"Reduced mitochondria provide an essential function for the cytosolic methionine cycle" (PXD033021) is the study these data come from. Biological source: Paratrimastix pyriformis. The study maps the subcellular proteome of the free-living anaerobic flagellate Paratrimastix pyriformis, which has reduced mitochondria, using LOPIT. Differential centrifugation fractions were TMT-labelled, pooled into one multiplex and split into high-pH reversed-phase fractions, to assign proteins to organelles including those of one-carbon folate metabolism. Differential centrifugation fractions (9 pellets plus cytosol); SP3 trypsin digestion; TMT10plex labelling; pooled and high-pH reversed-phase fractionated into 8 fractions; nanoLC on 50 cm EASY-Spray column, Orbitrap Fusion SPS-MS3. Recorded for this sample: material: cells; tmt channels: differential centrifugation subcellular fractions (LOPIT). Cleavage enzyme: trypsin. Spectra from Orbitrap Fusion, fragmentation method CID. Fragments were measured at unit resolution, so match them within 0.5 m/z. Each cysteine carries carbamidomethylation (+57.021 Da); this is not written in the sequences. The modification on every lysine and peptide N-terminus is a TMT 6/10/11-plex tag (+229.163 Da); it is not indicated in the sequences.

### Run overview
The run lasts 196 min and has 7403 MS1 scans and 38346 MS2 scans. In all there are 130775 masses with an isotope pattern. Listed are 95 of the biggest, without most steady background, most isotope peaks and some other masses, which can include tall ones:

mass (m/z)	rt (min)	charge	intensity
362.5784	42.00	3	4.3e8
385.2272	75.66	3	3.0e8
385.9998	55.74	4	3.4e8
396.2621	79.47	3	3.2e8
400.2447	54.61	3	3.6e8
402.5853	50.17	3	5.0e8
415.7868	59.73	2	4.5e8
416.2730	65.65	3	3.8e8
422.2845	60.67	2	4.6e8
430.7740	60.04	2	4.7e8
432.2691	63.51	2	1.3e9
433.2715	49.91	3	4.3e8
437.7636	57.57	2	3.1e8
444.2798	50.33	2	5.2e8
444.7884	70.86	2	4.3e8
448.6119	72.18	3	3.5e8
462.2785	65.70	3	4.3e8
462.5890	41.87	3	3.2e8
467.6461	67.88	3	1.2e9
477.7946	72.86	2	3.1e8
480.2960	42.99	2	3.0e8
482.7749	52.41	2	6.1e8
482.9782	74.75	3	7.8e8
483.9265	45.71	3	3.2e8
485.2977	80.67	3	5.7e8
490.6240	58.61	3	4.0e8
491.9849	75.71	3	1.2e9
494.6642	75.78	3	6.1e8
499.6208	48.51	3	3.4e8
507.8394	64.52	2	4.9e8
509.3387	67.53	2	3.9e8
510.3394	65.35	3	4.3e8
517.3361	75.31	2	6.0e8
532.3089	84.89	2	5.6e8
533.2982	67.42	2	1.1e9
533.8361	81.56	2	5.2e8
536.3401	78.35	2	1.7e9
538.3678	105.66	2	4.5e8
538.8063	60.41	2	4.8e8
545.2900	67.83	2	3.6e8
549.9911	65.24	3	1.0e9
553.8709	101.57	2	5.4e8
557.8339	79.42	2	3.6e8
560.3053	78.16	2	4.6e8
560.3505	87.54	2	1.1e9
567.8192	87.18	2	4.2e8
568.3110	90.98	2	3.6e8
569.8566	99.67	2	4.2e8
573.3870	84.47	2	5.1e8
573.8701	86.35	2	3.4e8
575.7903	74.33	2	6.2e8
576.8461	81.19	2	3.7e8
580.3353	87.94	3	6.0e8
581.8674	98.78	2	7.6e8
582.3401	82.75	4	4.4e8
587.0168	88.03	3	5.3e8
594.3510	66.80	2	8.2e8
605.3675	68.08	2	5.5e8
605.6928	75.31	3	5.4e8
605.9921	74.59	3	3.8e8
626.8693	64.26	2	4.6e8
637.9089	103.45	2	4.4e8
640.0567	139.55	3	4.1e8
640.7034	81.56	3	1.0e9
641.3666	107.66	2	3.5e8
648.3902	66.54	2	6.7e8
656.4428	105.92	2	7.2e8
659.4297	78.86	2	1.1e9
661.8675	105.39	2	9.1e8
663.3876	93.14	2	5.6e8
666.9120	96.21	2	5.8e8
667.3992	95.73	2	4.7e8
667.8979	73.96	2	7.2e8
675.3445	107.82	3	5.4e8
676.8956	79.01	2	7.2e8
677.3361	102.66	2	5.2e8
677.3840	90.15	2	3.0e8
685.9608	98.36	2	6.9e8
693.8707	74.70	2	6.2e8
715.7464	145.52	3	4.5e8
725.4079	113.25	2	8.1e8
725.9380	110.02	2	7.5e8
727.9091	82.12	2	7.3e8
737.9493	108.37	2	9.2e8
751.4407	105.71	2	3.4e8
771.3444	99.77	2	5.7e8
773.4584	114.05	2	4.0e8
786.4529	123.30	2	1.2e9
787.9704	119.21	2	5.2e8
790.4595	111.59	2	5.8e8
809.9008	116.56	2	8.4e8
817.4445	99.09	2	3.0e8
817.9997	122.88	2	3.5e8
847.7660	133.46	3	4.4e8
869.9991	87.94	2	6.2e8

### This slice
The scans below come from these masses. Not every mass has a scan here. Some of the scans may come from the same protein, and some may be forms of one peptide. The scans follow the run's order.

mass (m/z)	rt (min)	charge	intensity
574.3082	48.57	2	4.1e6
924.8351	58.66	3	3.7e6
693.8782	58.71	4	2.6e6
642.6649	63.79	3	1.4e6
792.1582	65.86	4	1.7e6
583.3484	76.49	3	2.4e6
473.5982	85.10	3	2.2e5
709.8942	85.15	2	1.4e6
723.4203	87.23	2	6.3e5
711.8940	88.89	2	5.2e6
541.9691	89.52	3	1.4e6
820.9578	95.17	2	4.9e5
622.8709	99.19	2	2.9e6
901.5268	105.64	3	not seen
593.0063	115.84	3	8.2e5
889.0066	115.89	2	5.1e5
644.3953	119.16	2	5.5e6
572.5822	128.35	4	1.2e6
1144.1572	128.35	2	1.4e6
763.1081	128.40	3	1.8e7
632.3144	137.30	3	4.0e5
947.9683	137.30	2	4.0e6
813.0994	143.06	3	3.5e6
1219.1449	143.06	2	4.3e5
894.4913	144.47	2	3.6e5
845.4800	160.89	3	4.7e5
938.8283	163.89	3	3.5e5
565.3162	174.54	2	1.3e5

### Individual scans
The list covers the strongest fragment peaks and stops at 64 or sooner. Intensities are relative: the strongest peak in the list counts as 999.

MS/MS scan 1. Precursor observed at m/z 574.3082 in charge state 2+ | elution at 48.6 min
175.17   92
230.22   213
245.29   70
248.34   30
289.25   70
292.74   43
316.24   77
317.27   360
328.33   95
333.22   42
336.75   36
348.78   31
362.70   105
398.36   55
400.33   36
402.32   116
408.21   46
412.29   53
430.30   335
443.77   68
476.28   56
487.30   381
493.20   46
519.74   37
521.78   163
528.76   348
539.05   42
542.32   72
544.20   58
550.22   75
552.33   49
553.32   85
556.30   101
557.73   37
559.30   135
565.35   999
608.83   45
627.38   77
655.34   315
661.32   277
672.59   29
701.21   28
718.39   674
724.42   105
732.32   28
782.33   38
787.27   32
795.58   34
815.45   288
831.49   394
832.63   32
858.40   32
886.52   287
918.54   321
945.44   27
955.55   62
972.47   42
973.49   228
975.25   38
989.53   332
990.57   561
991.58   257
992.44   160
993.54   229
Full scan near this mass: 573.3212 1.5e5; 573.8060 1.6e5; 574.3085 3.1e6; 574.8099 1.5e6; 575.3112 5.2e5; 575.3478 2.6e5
Fragment matches: 175.17 -> y1 | 289.25 -> a1 | 316.24 -> y3-17 | 317.27 -> b1 | 333.22 -> y3 | 402.32 -> a2 | 412.29 -> b2-18 | 430.30 -> b2 | 476.28 -> y4-17 | 487.30 -> b3 | 493.20 -> y4 | 565.35 -> precursor-18^2+ | 627.38 -> a5 | 655.34 -> b5 | 661.32 -> y6 | 718.39 -> y7 | 815.45 -> b6 | 831.49 -> y8 | 832.63 -> y8 13C | 886.52 -> b7 | 955.55 -> b8-18 | 973.49 -> b8
Leading candidate: SLGPACASR (99%)
Protein: Thymus-specific serine protease (PAPYR_9586, A0ABQ8U7Y3)

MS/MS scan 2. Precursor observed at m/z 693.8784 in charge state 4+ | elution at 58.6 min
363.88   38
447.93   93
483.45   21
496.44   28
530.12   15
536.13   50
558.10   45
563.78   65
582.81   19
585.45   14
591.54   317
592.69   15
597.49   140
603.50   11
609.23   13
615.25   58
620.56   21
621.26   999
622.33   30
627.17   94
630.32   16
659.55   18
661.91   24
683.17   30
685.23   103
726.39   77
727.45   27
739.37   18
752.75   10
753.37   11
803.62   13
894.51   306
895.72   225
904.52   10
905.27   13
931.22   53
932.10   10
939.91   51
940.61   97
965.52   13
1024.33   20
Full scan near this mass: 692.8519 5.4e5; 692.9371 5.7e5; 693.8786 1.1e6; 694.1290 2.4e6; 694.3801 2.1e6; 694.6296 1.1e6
Fragment matches: 363.88 -> y7^2+ | 447.93 -> y9^2+ | 483.45 -> y10^2+ | 726.39 -> y7 | 727.45 -> y7 13C | 894.51 -> y9 | 931.22 -> b15-18^2+ | 939.91 -> b15^2+ | 1024.33 -> b17^2+
Leading candidate: KTASNEATATATTTAPAPAPTQGR (90%)
Protein: Uncharacterized protein (PAPYR_11318, A0ABQ8U5T1)

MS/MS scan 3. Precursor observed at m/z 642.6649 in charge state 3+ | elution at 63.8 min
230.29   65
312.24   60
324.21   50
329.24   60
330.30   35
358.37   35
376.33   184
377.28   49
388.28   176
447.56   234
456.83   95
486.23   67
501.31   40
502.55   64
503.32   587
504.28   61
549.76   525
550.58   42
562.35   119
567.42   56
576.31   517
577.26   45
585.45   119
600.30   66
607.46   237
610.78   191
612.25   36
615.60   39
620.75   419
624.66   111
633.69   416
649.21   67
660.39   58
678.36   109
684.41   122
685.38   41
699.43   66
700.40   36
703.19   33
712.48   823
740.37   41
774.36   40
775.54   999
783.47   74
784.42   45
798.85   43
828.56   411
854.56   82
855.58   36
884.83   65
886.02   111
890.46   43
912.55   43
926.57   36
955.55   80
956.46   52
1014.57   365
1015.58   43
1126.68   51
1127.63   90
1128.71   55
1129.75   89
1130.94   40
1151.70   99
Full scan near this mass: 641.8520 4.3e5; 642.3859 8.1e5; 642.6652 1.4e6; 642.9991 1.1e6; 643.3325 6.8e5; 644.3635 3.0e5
Fragment matches: 358.37 -> y1-18 | 376.33 -> y1 | 377.28 -> y1 13C | 388.28 -> b2 | 447.56 -> y2 | 456.83 -> y6^2+ | 503.32 -> b3 | 504.28 -> b3 13C | 549.76 -> y8^2+ | 576.31 -> b9^2+ | 600.30 -> b4 | 607.46 -> y3 | 624.66 -> b10^2+ | 678.36 -> y4 | 712.48 -> y11^2+ | 740.37 -> b12^2+ | 775.54 -> y5 | 828.56 -> b6 | 912.55 -> y6 | 1014.57 -> b8 | 1015.58 -> b8 13C | 1151.70 -> b9
Leading candidate: TGDPLDGEHPACAK (99%)
Protein: E3 ubiquitin-protein ligase (PAPYR_3188, A0ABQ8UN07)

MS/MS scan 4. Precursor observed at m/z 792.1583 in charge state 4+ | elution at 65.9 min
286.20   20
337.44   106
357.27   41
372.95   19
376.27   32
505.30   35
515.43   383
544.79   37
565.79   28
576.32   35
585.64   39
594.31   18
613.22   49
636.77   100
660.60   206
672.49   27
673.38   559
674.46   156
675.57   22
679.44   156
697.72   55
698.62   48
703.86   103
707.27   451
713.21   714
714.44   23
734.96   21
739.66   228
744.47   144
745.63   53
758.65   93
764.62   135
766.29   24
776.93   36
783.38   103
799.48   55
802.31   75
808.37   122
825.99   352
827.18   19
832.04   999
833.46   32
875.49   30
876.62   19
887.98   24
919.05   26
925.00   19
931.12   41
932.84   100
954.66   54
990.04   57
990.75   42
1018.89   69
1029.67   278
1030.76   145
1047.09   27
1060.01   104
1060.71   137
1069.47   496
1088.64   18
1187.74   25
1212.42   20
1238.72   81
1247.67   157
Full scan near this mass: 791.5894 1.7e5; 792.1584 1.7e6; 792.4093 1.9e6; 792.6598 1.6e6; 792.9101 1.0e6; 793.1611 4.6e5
Fragment matches: 337.44 -> y4^2+ | 376.27 -> y1 | 505.30 -> y2 | 515.43 -> y8^2+ | 576.32 -> y3 | 636.77 -> b15^3+ | 660.60 -> b16^3+ | 673.38 -> y4 | 674.46 -> y4 13C | 679.44 -> b17^3+ | 713.21 -> b18^3+ | 734.96 -> b10^2+ | 744.47 -> y5 | 764.62 -> b20^3+ | 799.48 -> b11^2+ | 808.37 -> b21^3+ | 832.04 -> b22^3+ | 875.49 -> y6 | 876.62 -> y6 13C | 919.05 -> b14^2+ | 932.84 -> y7 | 990.04 -> b16^2+ | 1018.89 -> b17^2+ | 1029.67 -> y8 | 1030.76 -> y8 13C | 1060.01 -> b18-18^2+ | 1069.47 -> b18^2+ | 1088.64 -> b6 | 1187.74 -> y10
Leading candidate: GKEEADGGHEEPAAAAGTPGMAPAEK (99%)
Protein: Uncharacterized protein (PAPYR_9373, A0ABQ8U8I2)

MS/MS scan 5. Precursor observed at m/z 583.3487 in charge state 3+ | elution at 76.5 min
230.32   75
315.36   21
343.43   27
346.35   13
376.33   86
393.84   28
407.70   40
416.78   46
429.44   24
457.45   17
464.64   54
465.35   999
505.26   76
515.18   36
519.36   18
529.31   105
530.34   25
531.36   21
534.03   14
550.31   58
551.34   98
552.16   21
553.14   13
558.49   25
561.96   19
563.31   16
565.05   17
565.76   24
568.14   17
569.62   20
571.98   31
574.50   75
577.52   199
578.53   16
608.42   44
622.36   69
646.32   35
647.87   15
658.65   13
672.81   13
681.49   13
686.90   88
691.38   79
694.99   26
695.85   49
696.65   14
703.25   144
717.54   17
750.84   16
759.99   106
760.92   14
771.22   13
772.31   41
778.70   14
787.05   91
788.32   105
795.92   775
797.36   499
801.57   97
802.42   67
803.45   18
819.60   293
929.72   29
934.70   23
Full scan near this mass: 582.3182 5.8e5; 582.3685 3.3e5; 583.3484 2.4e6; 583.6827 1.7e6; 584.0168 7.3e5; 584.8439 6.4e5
Fragment matches: 315.36 -> a1 | 343.43 -> b1 | 376.33 -> y1 | 429.44 -> a2 | 465.35 -> b4^2+ | 505.26 -> y2 | 529.31 -> b5^2+ | 577.52 -> precursor-18^3+ | 622.36 -> b6^2+ | 646.32 -> y6^2+ | 686.90 -> b7^2+ | 691.38 -> y3 | 703.25 -> y7^2+ | 819.60 -> y4 | 929.72 -> b4 | 934.70 -> y5
Leading candidate: LNKDQWEK (99%)
Protein: Uncharacterized protein (PAPYR_9373, A0ABQ8U8I2)

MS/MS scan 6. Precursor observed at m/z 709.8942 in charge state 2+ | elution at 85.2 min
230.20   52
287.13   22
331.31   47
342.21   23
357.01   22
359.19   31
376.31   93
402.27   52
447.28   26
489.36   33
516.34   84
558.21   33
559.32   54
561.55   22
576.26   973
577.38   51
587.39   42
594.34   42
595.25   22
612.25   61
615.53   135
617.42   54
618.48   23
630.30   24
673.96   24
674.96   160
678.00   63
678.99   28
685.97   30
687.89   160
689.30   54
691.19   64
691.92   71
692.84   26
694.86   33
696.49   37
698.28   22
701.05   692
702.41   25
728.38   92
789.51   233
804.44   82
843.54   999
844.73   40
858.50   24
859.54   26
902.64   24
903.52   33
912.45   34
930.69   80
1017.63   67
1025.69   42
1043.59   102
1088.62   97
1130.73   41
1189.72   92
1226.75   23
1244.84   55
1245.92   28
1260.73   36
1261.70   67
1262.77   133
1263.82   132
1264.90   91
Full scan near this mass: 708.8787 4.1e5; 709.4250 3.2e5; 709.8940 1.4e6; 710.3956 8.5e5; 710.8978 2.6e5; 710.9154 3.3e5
Fragment matches: 331.31 -> b1 | 359.19 -> y3-17 | 376.31 -> y3 | 402.27 -> b2 | 489.36 -> y4 | 516.34 -> b3 | 559.32 -> y5-17 | 576.26 -> y5 | 577.38 -> y5 13C | 587.39 -> a4 | 615.53 -> b4 | 701.05 -> precursor-18^2+ | 728.38 -> b5 | 804.44 -> y7 | 843.54 -> b6 | 844.73 -> b6 13C | 903.52 -> y8 | 912.45 -> b7-18 | 930.69 -> b7 | 1017.63 -> y9 | 1025.69 -> b8-18 | 1043.59 -> b8 | 1088.62 -> y10 | 1130.73 -> b9 | 1226.75 -> b10-18 | 1244.84 -> b10 | 1245.92 -> b10 13C
Leading candidate: TANVLDSISNR (99%)
Protein: Nicotinamide-nucleotide adenylyltransferase (PAPYR_10117, A0ABQ8UBN3)

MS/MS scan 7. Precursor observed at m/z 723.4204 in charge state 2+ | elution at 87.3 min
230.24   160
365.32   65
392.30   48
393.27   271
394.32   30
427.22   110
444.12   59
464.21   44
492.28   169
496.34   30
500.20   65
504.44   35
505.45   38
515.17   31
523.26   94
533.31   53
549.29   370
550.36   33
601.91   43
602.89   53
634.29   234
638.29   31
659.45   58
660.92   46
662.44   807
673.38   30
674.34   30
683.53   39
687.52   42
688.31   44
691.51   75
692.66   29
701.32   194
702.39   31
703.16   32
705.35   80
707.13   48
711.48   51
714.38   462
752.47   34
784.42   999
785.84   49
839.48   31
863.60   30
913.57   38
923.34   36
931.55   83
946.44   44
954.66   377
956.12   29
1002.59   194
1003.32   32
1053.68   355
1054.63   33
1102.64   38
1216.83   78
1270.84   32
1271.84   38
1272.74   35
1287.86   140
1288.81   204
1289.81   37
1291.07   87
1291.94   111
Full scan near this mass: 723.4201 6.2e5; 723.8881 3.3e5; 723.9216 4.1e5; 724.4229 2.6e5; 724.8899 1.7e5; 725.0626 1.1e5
Fragment matches: 365.32 -> a1 | 393.27 -> b1 | 394.32 -> b1 13C | 427.22 -> y4-17 | 444.12 -> y4 | 464.21 -> a2 | 492.28 -> b2 | 515.17 -> y5 | 549.29 -> b3 | 550.36 -> b3 13C | 634.29 -> a4 | 662.44 -> b4 | 687.52 -> y7 | 714.38 -> precursor-18^2+ | 784.42 -> y8 | 913.57 -> b7-18 | 931.55 -> b7 | 954.66 -> y10 | 1002.59 -> b8 | 1053.68 -> y11 | 1054.63 -> y11 13C | 1271.84 -> b11 | 1272.74 -> b11 13C
Leading candidate: YVGIPTAAPATR (99%)
Protein: Uncharacterized protein (PAPYR_6799, A0ABQ8UEF0)

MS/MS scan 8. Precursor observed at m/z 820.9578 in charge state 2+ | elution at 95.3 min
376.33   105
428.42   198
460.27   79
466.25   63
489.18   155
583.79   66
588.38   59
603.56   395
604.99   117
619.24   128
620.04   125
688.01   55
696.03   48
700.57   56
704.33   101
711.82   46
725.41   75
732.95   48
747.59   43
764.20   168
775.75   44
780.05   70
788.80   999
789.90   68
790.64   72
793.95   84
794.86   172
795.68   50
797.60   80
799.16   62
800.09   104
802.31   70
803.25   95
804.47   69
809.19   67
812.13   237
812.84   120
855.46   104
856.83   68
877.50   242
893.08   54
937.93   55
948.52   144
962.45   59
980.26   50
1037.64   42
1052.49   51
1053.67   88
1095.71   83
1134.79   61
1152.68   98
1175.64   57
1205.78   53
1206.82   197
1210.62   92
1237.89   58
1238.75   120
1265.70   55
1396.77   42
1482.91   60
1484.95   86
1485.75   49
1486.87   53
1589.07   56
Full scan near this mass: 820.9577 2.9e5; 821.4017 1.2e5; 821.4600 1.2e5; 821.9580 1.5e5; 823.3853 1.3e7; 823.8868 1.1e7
Fragment matches: 376.33 -> y1 | 428.42 -> b2-17 | 489.18 -> y2 | 704.33 -> b4 | 802.31 -> b5-17 | 812.13 -> precursor-18^2+ | 812.84 -> precursor-17^2+ | 1053.67 -> b7 | 1152.68 -> b8 | 1265.70 -> b9
Leading candidate: NTCVDAYVLK (55%); another sequence or form (45%)
Protein: Uncharacterized protein (PAPYR_2277, A0ABQ8UQ15), if the peptide is right

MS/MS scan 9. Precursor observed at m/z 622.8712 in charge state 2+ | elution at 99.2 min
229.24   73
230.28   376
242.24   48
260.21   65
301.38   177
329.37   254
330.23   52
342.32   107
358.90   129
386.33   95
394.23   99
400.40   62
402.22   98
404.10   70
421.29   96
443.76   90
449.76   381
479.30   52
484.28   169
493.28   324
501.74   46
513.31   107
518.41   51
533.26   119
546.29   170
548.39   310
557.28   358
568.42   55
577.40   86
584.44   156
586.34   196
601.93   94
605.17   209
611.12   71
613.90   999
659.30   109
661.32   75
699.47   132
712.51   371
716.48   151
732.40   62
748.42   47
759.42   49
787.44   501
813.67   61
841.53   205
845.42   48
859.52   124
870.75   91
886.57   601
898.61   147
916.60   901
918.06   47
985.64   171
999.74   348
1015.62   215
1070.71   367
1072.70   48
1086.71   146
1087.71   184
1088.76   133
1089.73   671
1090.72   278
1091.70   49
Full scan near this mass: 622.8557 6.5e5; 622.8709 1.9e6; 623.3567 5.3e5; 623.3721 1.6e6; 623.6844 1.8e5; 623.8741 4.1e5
Fragment matches: 229.24 -> y2-17 | 301.38 -> a1 | 329.37 -> b1 | 342.32 -> y3-17 | 386.33 -> b2 | 518.41 -> a3 | 546.29 -> b3 | 568.42 -> y6-18 | 586.34 -> y6 | 613.90 -> precursor-18^2+ | 659.30 -> b4 | 699.47 -> y7 | 716.48 -> b5 | 759.42 -> a6 | 787.44 -> b6 | 859.52 -> y8 | 886.57 -> b7 | 916.60 -> y9 | 999.74 -> b8 | 1070.71 -> b9
Leading candidate: VGCLGAVLAR (99%)
Protein: E3 ubiquitin-protein ligase (PAPYR_3188, A0ABQ8UN07)

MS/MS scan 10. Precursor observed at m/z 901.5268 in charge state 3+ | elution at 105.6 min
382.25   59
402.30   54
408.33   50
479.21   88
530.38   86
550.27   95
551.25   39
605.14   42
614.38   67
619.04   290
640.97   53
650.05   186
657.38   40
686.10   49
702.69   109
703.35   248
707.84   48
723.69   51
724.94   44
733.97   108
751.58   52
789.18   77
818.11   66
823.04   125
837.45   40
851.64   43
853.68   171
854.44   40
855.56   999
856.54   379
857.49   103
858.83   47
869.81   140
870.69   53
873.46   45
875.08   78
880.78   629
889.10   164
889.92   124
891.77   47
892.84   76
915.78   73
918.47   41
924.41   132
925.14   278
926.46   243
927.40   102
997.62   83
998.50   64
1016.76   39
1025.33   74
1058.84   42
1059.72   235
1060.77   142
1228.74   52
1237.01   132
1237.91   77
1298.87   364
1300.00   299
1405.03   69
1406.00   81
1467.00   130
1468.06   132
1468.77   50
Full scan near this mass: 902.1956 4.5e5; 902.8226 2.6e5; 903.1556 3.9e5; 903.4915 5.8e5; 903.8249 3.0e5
Fragment matches: 402.30 -> b2 | 530.38 -> b9^2+ | 619.04 -> y11^2+ | 640.97 -> b12-18^2+ | 650.05 -> b12^2+ | 657.38 -> y4 | 703.35 -> y13^2+ | 733.97 -> b14^2+ | 818.11 -> b16^2+ | 853.68 -> b17^2+ | 855.56 -> y6 | 856.54 -> y6 13C | 873.46 -> y17^2+ | 889.10 -> b18^2+ | 915.78 -> b19-18^2+ | 926.46 -> y7 | 927.40 -> y7 13C | 997.62 -> y8 | 998.50 -> y8 13C | 1059.72 -> b9 | 1060.77 -> b9 13C | 1237.01 -> y11 | 1237.91 -> y11 13C | 1298.87 -> b12 | 1300.00 -> b12 13C | 1405.03 -> y13 | 1467.00 -> b14 | 1468.06 -> b14 13C
Leading candidate: ATPPPPPATPAAPAPAAAAPTPALK (90%)
Protein: Uncharacterized protein (PAPYR_11318, A0ABQ8U5T1)

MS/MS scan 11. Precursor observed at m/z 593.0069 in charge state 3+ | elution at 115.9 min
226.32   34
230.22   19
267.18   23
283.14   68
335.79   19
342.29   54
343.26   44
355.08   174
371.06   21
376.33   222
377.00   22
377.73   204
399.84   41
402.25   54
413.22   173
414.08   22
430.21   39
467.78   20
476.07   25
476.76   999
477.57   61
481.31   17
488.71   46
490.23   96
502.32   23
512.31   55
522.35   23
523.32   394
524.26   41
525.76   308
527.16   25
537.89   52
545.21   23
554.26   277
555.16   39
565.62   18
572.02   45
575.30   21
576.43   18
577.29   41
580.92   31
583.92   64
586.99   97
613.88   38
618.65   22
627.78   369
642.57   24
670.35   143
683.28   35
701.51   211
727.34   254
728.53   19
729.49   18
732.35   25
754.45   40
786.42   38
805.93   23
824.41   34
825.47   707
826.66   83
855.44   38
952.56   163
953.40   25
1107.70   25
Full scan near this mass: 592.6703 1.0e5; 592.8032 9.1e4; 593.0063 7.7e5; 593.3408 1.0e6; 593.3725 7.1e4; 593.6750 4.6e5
Fragment matches: 376.33 -> y1 | 377.73 -> b5^2+ | 399.84 -> y5^2+ | 413.22 -> b6^2+ | 476.76 -> y7^2+ | 490.23 -> b8^2+ | 512.31 -> y8^2+ | 523.32 -> y2 | 524.26 -> y2 13C | 525.76 -> b9^2+ | 554.26 -> b10^2+ | 586.99 -> precursor-18^3+ | 627.78 -> b11^2+ | 670.35 -> y3 | 683.28 -> b4 | 701.51 -> b12^2+ | 727.34 -> y4 | 728.53 -> y4 13C | 754.45 -> b5 | 825.47 -> b6 | 826.66 -> b6 13C | 855.44 -> y6 | 952.56 -> y7 | 953.40 -> y7 13C | 1107.70 -> b10
Leading candidate: IPDQAAPGAGFFK (99%)
Protein: Thymus-specific serine protease (PAPYR_9586, A0ABQ8U7Y3)

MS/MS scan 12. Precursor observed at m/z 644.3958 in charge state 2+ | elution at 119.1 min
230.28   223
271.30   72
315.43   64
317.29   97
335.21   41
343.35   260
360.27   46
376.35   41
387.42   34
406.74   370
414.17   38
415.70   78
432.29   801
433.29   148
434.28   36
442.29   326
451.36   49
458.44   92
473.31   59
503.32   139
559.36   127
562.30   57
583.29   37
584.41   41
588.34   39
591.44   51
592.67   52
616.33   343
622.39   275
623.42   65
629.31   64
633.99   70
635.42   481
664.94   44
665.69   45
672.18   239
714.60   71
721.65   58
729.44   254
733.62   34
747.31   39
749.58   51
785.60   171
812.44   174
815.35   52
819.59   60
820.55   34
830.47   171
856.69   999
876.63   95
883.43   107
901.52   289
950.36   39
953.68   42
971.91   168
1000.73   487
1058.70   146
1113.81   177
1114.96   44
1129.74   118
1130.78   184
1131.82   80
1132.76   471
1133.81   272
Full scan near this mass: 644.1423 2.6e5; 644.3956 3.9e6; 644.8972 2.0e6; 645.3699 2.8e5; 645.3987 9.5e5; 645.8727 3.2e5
Fragment matches: 317.29 -> b1 | 387.42 -> y3 | 414.17 -> b2-18 | 432.29 -> b2 | 433.29 -> b2 13C | 458.44 -> y4 | 503.32 -> b3 | 559.36 -> y5 | 588.34 -> a4 | 616.33 -> b4 | 635.42 -> precursor-18^2+ | 729.44 -> b5 | 785.60 -> y7 | 812.44 -> b6-18 | 830.47 -> b6 | 856.69 -> y8 | 883.43 -> b7-18 | 901.52 -> b7 | 953.68 -> y9-18 | 1000.73 -> b8 | 1113.81 -> b9 | 1114.96 -> b9 13C
Leading candidate: SDALLTAVLR (99%)
Protein: E3 ubiquitin-protein ligase (PAPYR_3188, A0ABQ8UN07)

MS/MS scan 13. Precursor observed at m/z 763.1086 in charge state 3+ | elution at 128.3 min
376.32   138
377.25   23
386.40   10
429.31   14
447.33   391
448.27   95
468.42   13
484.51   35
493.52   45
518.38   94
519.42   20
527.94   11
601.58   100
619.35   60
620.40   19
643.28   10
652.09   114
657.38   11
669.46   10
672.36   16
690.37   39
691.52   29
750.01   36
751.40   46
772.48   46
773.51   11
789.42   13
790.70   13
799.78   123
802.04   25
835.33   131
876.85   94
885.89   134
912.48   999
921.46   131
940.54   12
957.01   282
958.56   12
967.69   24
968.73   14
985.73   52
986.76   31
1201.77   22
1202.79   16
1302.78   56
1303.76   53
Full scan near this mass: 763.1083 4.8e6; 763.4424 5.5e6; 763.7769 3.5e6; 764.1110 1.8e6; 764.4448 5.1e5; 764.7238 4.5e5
Fragment matches: 376.32 -> y1 | 377.25 -> y1 13C | 447.33 -> y2 | 448.27 -> y2 13C | 493.52 -> y8^2+ | 518.38 -> y3 | 519.42 -> y3 13C | 601.58 -> b10^2+ | 619.35 -> y4 | 620.40 -> y4 13C | 652.09 -> b11^2+ | 690.37 -> y5 | 772.48 -> b6 | 773.51 -> b6 13C | 799.78 -> b14^2+ | 835.33 -> b15^2+ | 876.85 -> b16-18^2+ | 885.89 -> b16^2+ | 912.48 -> b17-18^2+ or a8 | 921.46 -> b17^2+ | 940.54 -> b8 | 957.01 -> b18^2+ | 967.69 -> y8-18 | 968.73 -> y8-18 13C | 985.73 -> y8 | 986.76 -> y8 13C | 1201.77 -> b10 | 1202.79 -> b10 13C | 1302.78 -> b11 | 1303.76 -> b11 13C
Leading candidate: SLGVADPANFTPVVATAAK (99%)
Protein: Uncharacterized protein (PAPYR_11318, A0ABQ8U5T1)

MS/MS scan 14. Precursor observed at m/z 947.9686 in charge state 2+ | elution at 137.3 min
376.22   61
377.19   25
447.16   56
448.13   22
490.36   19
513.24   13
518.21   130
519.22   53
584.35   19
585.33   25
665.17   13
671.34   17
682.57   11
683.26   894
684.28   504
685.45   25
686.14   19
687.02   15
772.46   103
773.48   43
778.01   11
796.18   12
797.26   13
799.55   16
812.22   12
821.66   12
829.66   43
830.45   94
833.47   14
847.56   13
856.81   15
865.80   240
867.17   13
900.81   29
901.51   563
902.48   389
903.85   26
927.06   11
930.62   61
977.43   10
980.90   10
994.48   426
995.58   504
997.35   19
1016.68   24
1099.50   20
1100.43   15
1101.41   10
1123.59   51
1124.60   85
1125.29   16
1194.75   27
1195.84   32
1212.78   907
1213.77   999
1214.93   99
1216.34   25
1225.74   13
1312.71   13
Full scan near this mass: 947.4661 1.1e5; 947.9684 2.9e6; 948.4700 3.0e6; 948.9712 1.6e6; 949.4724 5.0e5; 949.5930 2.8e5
Fragment matches: 683.26 -> y6 | 684.28 -> y6 13C | 772.46 -> b6 | 773.48 -> b6 13C | 901.51 -> b7 | 902.48 -> b7 13C | 994.48 -> y9 | 1099.50 -> b9 | 1100.43 -> b9 13C | 1123.59 -> y10 | 1194.75 -> b10-18 | 1212.78 -> b10
Leading candidate: PADASTEPTIPYDAAF (90%)
Protein: Uncharacterized protein (PAPYR_11318, A0ABQ8U5T1)

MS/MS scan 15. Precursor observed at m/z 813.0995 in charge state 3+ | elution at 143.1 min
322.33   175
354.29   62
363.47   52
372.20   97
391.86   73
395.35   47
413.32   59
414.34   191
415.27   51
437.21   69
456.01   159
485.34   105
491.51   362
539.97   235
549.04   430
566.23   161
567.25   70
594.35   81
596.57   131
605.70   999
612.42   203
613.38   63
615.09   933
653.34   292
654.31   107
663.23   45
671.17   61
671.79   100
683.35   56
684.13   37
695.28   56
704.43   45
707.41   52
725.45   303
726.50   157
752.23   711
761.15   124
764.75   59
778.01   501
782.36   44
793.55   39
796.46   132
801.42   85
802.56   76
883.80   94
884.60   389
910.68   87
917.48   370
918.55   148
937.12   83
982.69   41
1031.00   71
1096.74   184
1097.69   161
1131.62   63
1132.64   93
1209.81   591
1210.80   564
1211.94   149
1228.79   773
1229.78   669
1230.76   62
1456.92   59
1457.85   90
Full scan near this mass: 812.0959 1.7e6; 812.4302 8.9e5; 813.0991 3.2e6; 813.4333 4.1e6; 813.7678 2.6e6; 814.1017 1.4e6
Fragment matches: 322.33 -> y2 | 414.34 -> b2 | 415.27 -> b2 13C | 437.21 -> y3 | 456.01 -> b7^2+ | 491.51 -> b8^2+ | 549.04 -> b9^2+ | 566.23 -> y4 | 567.25 -> y4 13C | 594.35 -> b4-18 | 596.57 -> b10-18^2+ | 605.70 -> b10^2+ | 612.42 -> b4 | 613.38 -> b4 13C | 615.09 -> y10^2+ | 653.34 -> y5 | 654.31 -> y5 13C | 671.79 -> y11^2+ | 704.43 -> b12^2+ | 707.41 -> b5-18 | 725.45 -> b5 | 726.50 -> b5 13C | 752.23 -> b13-18^2+ | 761.15 -> b13^2+ | 782.36 -> b6 | 910.68 -> b7 | 917.48 -> y7 | 918.55 -> y7 13C | 1096.74 -> b9 | 1097.69 -> b9 13C | 1131.62 -> y9 | 1209.81 -> b10 | 1210.80 -> b10 13C | 1228.79 -> y10 | 1229.78 -> y10 13C | 1456.92 -> y12
Leading candidate: ALPTIGQADLPTLTYSEDFR (99%)
Protein: E3 ubiquitin-protein ligase (PAPYR_3188, A0ABQ8UN07)

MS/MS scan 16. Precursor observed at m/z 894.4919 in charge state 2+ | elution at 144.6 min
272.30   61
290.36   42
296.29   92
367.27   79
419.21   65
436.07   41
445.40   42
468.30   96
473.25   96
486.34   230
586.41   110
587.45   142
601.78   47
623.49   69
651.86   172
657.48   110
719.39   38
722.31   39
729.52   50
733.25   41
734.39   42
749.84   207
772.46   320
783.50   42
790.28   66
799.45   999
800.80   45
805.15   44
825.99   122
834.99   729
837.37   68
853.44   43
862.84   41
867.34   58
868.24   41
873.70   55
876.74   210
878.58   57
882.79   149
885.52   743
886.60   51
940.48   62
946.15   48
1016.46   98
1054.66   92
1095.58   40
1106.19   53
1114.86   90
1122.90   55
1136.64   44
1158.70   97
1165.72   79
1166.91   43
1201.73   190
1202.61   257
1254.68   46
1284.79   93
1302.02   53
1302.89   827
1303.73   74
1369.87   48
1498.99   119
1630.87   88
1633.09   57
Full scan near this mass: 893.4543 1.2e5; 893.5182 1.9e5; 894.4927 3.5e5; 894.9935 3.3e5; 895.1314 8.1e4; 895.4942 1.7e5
Against scan 13, the neutral mass is about 499.33 Da lighter. Shared peaks include scan 13's b6, b8, b10 and b11. Moved by the same mass: scan 13's y8 to 486.34 (y5 here).
Fragment matches: 272.30 -> y3-18 | 290.36 -> y3 | 468.30 -> y5-18 | 486.34 -> y5 | 586.41 -> b4 | 587.45 -> y6 | 657.48 -> b5 | 734.39 -> y7 | 772.46 -> b6 | 885.52 -> precursor-18^2+ | 940.48 -> b8 | 1016.46 -> y10 | 1054.66 -> b9 | 1201.73 -> b10 | 1202.61 -> y12 | 1284.79 -> b11-18 | 1302.89 -> b11 | 1303.73 -> b11 13C | 1498.99 -> b13
Leading candidate: SLGVADPANFTPVVAT (99%)
Protein: Uncharacterized protein (PAPYR_11318, A0ABQ8U5T1)

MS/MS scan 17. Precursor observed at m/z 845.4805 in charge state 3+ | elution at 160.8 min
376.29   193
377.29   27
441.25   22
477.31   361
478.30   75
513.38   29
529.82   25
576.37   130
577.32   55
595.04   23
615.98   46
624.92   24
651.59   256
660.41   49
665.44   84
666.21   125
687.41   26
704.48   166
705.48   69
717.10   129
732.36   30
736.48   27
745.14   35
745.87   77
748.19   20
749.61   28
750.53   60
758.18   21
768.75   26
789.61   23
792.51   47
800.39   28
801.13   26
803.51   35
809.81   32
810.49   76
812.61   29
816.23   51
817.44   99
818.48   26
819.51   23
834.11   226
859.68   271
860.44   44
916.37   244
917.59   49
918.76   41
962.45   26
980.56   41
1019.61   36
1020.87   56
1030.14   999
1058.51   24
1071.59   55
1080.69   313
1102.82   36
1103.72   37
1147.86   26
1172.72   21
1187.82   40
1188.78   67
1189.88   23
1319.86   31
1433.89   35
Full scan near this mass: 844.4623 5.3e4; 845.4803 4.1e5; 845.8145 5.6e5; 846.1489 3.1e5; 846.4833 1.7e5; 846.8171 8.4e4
Fragment matches: 376.29 -> y1 | 477.31 -> y2 | 478.30 -> y2 13C | 576.37 -> y3 | 577.32 -> y3 13C | 624.92 -> b10^2+ | 651.59 -> b11-18^2+ | 660.41 -> b11^2+ | 687.41 -> y4-17 | 704.48 -> y4 | 705.48 -> y4 13C | 717.10 -> b12^2+ | 732.36 -> b4 | 803.51 -> b5 | 817.44 -> y5 | 818.48 -> y5 13C | 859.68 -> b15^2+ | 916.37 -> b16^2+ | 1019.61 -> b7 | 1058.51 -> b8-18
Leading candidate: FNQIADTGATALGEVLQVTK (99%)
Protein: Uncharacterized protein (PAPYR_2277, A0ABQ8UQ15)

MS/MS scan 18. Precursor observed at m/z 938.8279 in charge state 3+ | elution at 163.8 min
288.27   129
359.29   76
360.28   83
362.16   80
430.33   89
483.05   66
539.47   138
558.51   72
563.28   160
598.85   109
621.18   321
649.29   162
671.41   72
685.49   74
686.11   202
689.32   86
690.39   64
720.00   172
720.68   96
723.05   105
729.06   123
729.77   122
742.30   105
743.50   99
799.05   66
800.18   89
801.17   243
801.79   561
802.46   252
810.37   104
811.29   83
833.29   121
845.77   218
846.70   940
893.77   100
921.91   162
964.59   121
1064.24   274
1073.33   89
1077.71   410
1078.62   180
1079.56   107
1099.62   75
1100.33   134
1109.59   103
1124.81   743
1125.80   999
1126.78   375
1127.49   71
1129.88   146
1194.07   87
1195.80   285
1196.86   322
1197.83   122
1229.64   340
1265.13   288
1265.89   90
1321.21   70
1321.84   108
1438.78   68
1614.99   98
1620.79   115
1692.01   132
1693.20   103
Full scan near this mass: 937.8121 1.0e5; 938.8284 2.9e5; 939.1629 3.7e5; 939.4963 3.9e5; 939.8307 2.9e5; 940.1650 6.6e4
Fragment matches: 288.27 -> y2 | 359.29 -> y3 | 430.33 -> y4 | 483.05 -> b7^2+ | 539.47 -> b8^2+ | 558.51 -> y5 | 621.18 -> b9^2+ | 649.29 -> b4 | 685.49 -> b10^2+ | 742.30 -> y7 | 801.79 -> b12-18^2+ | 810.37 -> b12^2+ | 964.59 -> b7 | 1077.71 -> b8 | 1078.62 -> b8 13C | 1124.81 -> y11 | 1195.80 -> y12 | 1438.78 -> b11-18
Leading candidate: FGSQPFALYESYAPADVALQAALR (99%)
Protein: E3 ubiquitin-protein ligase (PAPYR_3188, A0ABQ8UN07)

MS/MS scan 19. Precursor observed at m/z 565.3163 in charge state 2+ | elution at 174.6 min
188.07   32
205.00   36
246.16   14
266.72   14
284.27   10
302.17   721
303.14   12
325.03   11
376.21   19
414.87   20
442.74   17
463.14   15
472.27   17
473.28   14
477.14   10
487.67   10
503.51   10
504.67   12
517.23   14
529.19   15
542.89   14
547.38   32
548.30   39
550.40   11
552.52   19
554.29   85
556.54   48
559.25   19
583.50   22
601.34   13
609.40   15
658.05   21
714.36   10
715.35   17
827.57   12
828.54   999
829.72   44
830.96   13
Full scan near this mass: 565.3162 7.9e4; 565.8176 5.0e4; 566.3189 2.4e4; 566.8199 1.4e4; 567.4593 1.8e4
Fragment matches: 188.07 -> y1-17 | 205.00 -> y1 | 302.17 -> y2 | 556.54 -> precursor-18^2+ | 828.54 -> b5 | 829.72 -> b5 13C
Leading candidate: WLEGLPW (99%)
Protein: E3 ubiquitin-protein ligase (PAPYR_3188, A0ABQ8UN07)

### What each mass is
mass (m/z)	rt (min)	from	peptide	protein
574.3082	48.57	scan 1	SLGPACASR	Thymus-specific serine protease (A0ABQ8U7Y3)
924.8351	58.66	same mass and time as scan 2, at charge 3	KTASNEATATATTTAPAPAPTQGR	Uncharacterized protein (A0ABQ8U5T1)
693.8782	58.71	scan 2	KTASNEATATATTTAPAPAPTQGR	Uncharacterized protein (A0ABQ8U5T1)
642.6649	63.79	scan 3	TGDPLDGEHPACAK	E3 ubiquitin-protein ligase (A0ABQ8UN07)
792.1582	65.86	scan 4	GKEEADGGHEEPAAAAGTPGMAPAEK	Uncharacterized protein (A0ABQ8U8I2)
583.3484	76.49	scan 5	LNKDQWEK	Uncharacterized protein (A0ABQ8U8I2)
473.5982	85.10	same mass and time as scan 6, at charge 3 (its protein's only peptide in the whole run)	TANVLDSISNR	Nicotinamide-nucleotide adenylyltransferase (A0ABQ8UBN3) (rests on one peptide)
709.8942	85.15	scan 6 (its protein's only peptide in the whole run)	TANVLDSISNR	Nicotinamide-nucleotide adenylyltransferase (A0ABQ8UBN3) (rests on one peptide)
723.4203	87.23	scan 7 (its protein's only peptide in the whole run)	YVGIPTAAPATR	Uncharacterized protein (A0ABQ8UEF0) (rests on one peptide)
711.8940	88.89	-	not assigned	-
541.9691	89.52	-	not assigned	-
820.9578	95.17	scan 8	NTCVDAYVLK (uncertain)	Uncharacterized protein (A0ABQ8UQ15), if the peptide is right
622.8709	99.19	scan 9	VGCLGAVLAR	E3 ubiquitin-protein ligase (A0ABQ8UN07)
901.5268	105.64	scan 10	ATPPPPPATPAAPAPAAAAPTPALK	Uncharacterized protein (A0ABQ8U5T1)
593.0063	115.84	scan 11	IPDQAAPGAGFFK	Thymus-specific serine protease (A0ABQ8U7Y3)
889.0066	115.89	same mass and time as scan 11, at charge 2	IPDQAAPGAGFFK	Thymus-specific serine protease (A0ABQ8U7Y3)
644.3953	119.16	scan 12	SDALLTAVLR	E3 ubiquitin-protein ligase (A0ABQ8UN07)
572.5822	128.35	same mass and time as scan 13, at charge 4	SLGVADPANFTPVVATAAK	Uncharacterized protein (A0ABQ8U5T1)
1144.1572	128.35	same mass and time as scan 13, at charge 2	SLGVADPANFTPVVATAAK	Uncharacterized protein (A0ABQ8U5T1)
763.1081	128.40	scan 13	SLGVADPANFTPVVATAAK	Uncharacterized protein (A0ABQ8U5T1)
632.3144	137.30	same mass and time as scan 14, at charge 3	PADASTEPTIPYDAAF	Uncharacterized protein (A0ABQ8U5T1)
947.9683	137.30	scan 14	PADASTEPTIPYDAAF	Uncharacterized protein (A0ABQ8U5T1)
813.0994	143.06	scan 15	ALPTIGQADLPTLTYSEDFR	E3 ubiquitin-protein ligase (A0ABQ8UN07)
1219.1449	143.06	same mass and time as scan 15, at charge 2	ALPTIGQADLPTLTYSEDFR	E3 ubiquitin-protein ligase (A0ABQ8UN07)
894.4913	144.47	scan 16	SLGVADPANFTPVVAT	Uncharacterized protein (A0ABQ8U5T1)
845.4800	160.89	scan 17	FNQIADTGATALGEVLQVTK	Uncharacterized protein (A0ABQ8UQ15)
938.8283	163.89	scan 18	FGSQPFALYESYAPADVALQAALR	E3 ubiquitin-protein ligase (A0ABQ8UN07)
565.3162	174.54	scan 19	WLEGLPW	E3 ubiquitin-protein ligase (A0ABQ8UN07)

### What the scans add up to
- Scans 1 and 11: 2 peptides of Thymus-specific serine protease (PAPYR_9586, A0ABQ8U7Y3). These scans cover residues 213-221 and 973-985 of its 1558 residues.
- Scans 2, 10, 13, 14 and 16: 5 peptides of Uncharacterized protein (PAPYR_11318, A0ABQ8U5T1). These scans cover residues 30-53, 180-198, 251-275 and 321-336 of its 336 residues.
- Scans 3, 9, 12, 15, 18 and 19: 6 peptides of E3 ubiquitin-protein ligase (PAPYR_3188, A0ABQ8UN07). These scans cover residues 3632-3638, 3648-3671, 3696-3705, 3836-3849, 4318-4337 and 4476-4485 of its 4819 residues.
- Scans 4 and 5: 2 peptides of Uncharacterized protein (PAPYR_9373, A0ABQ8U8I2). These scans cover residues 296-321 and 346-353 of its 371 residues.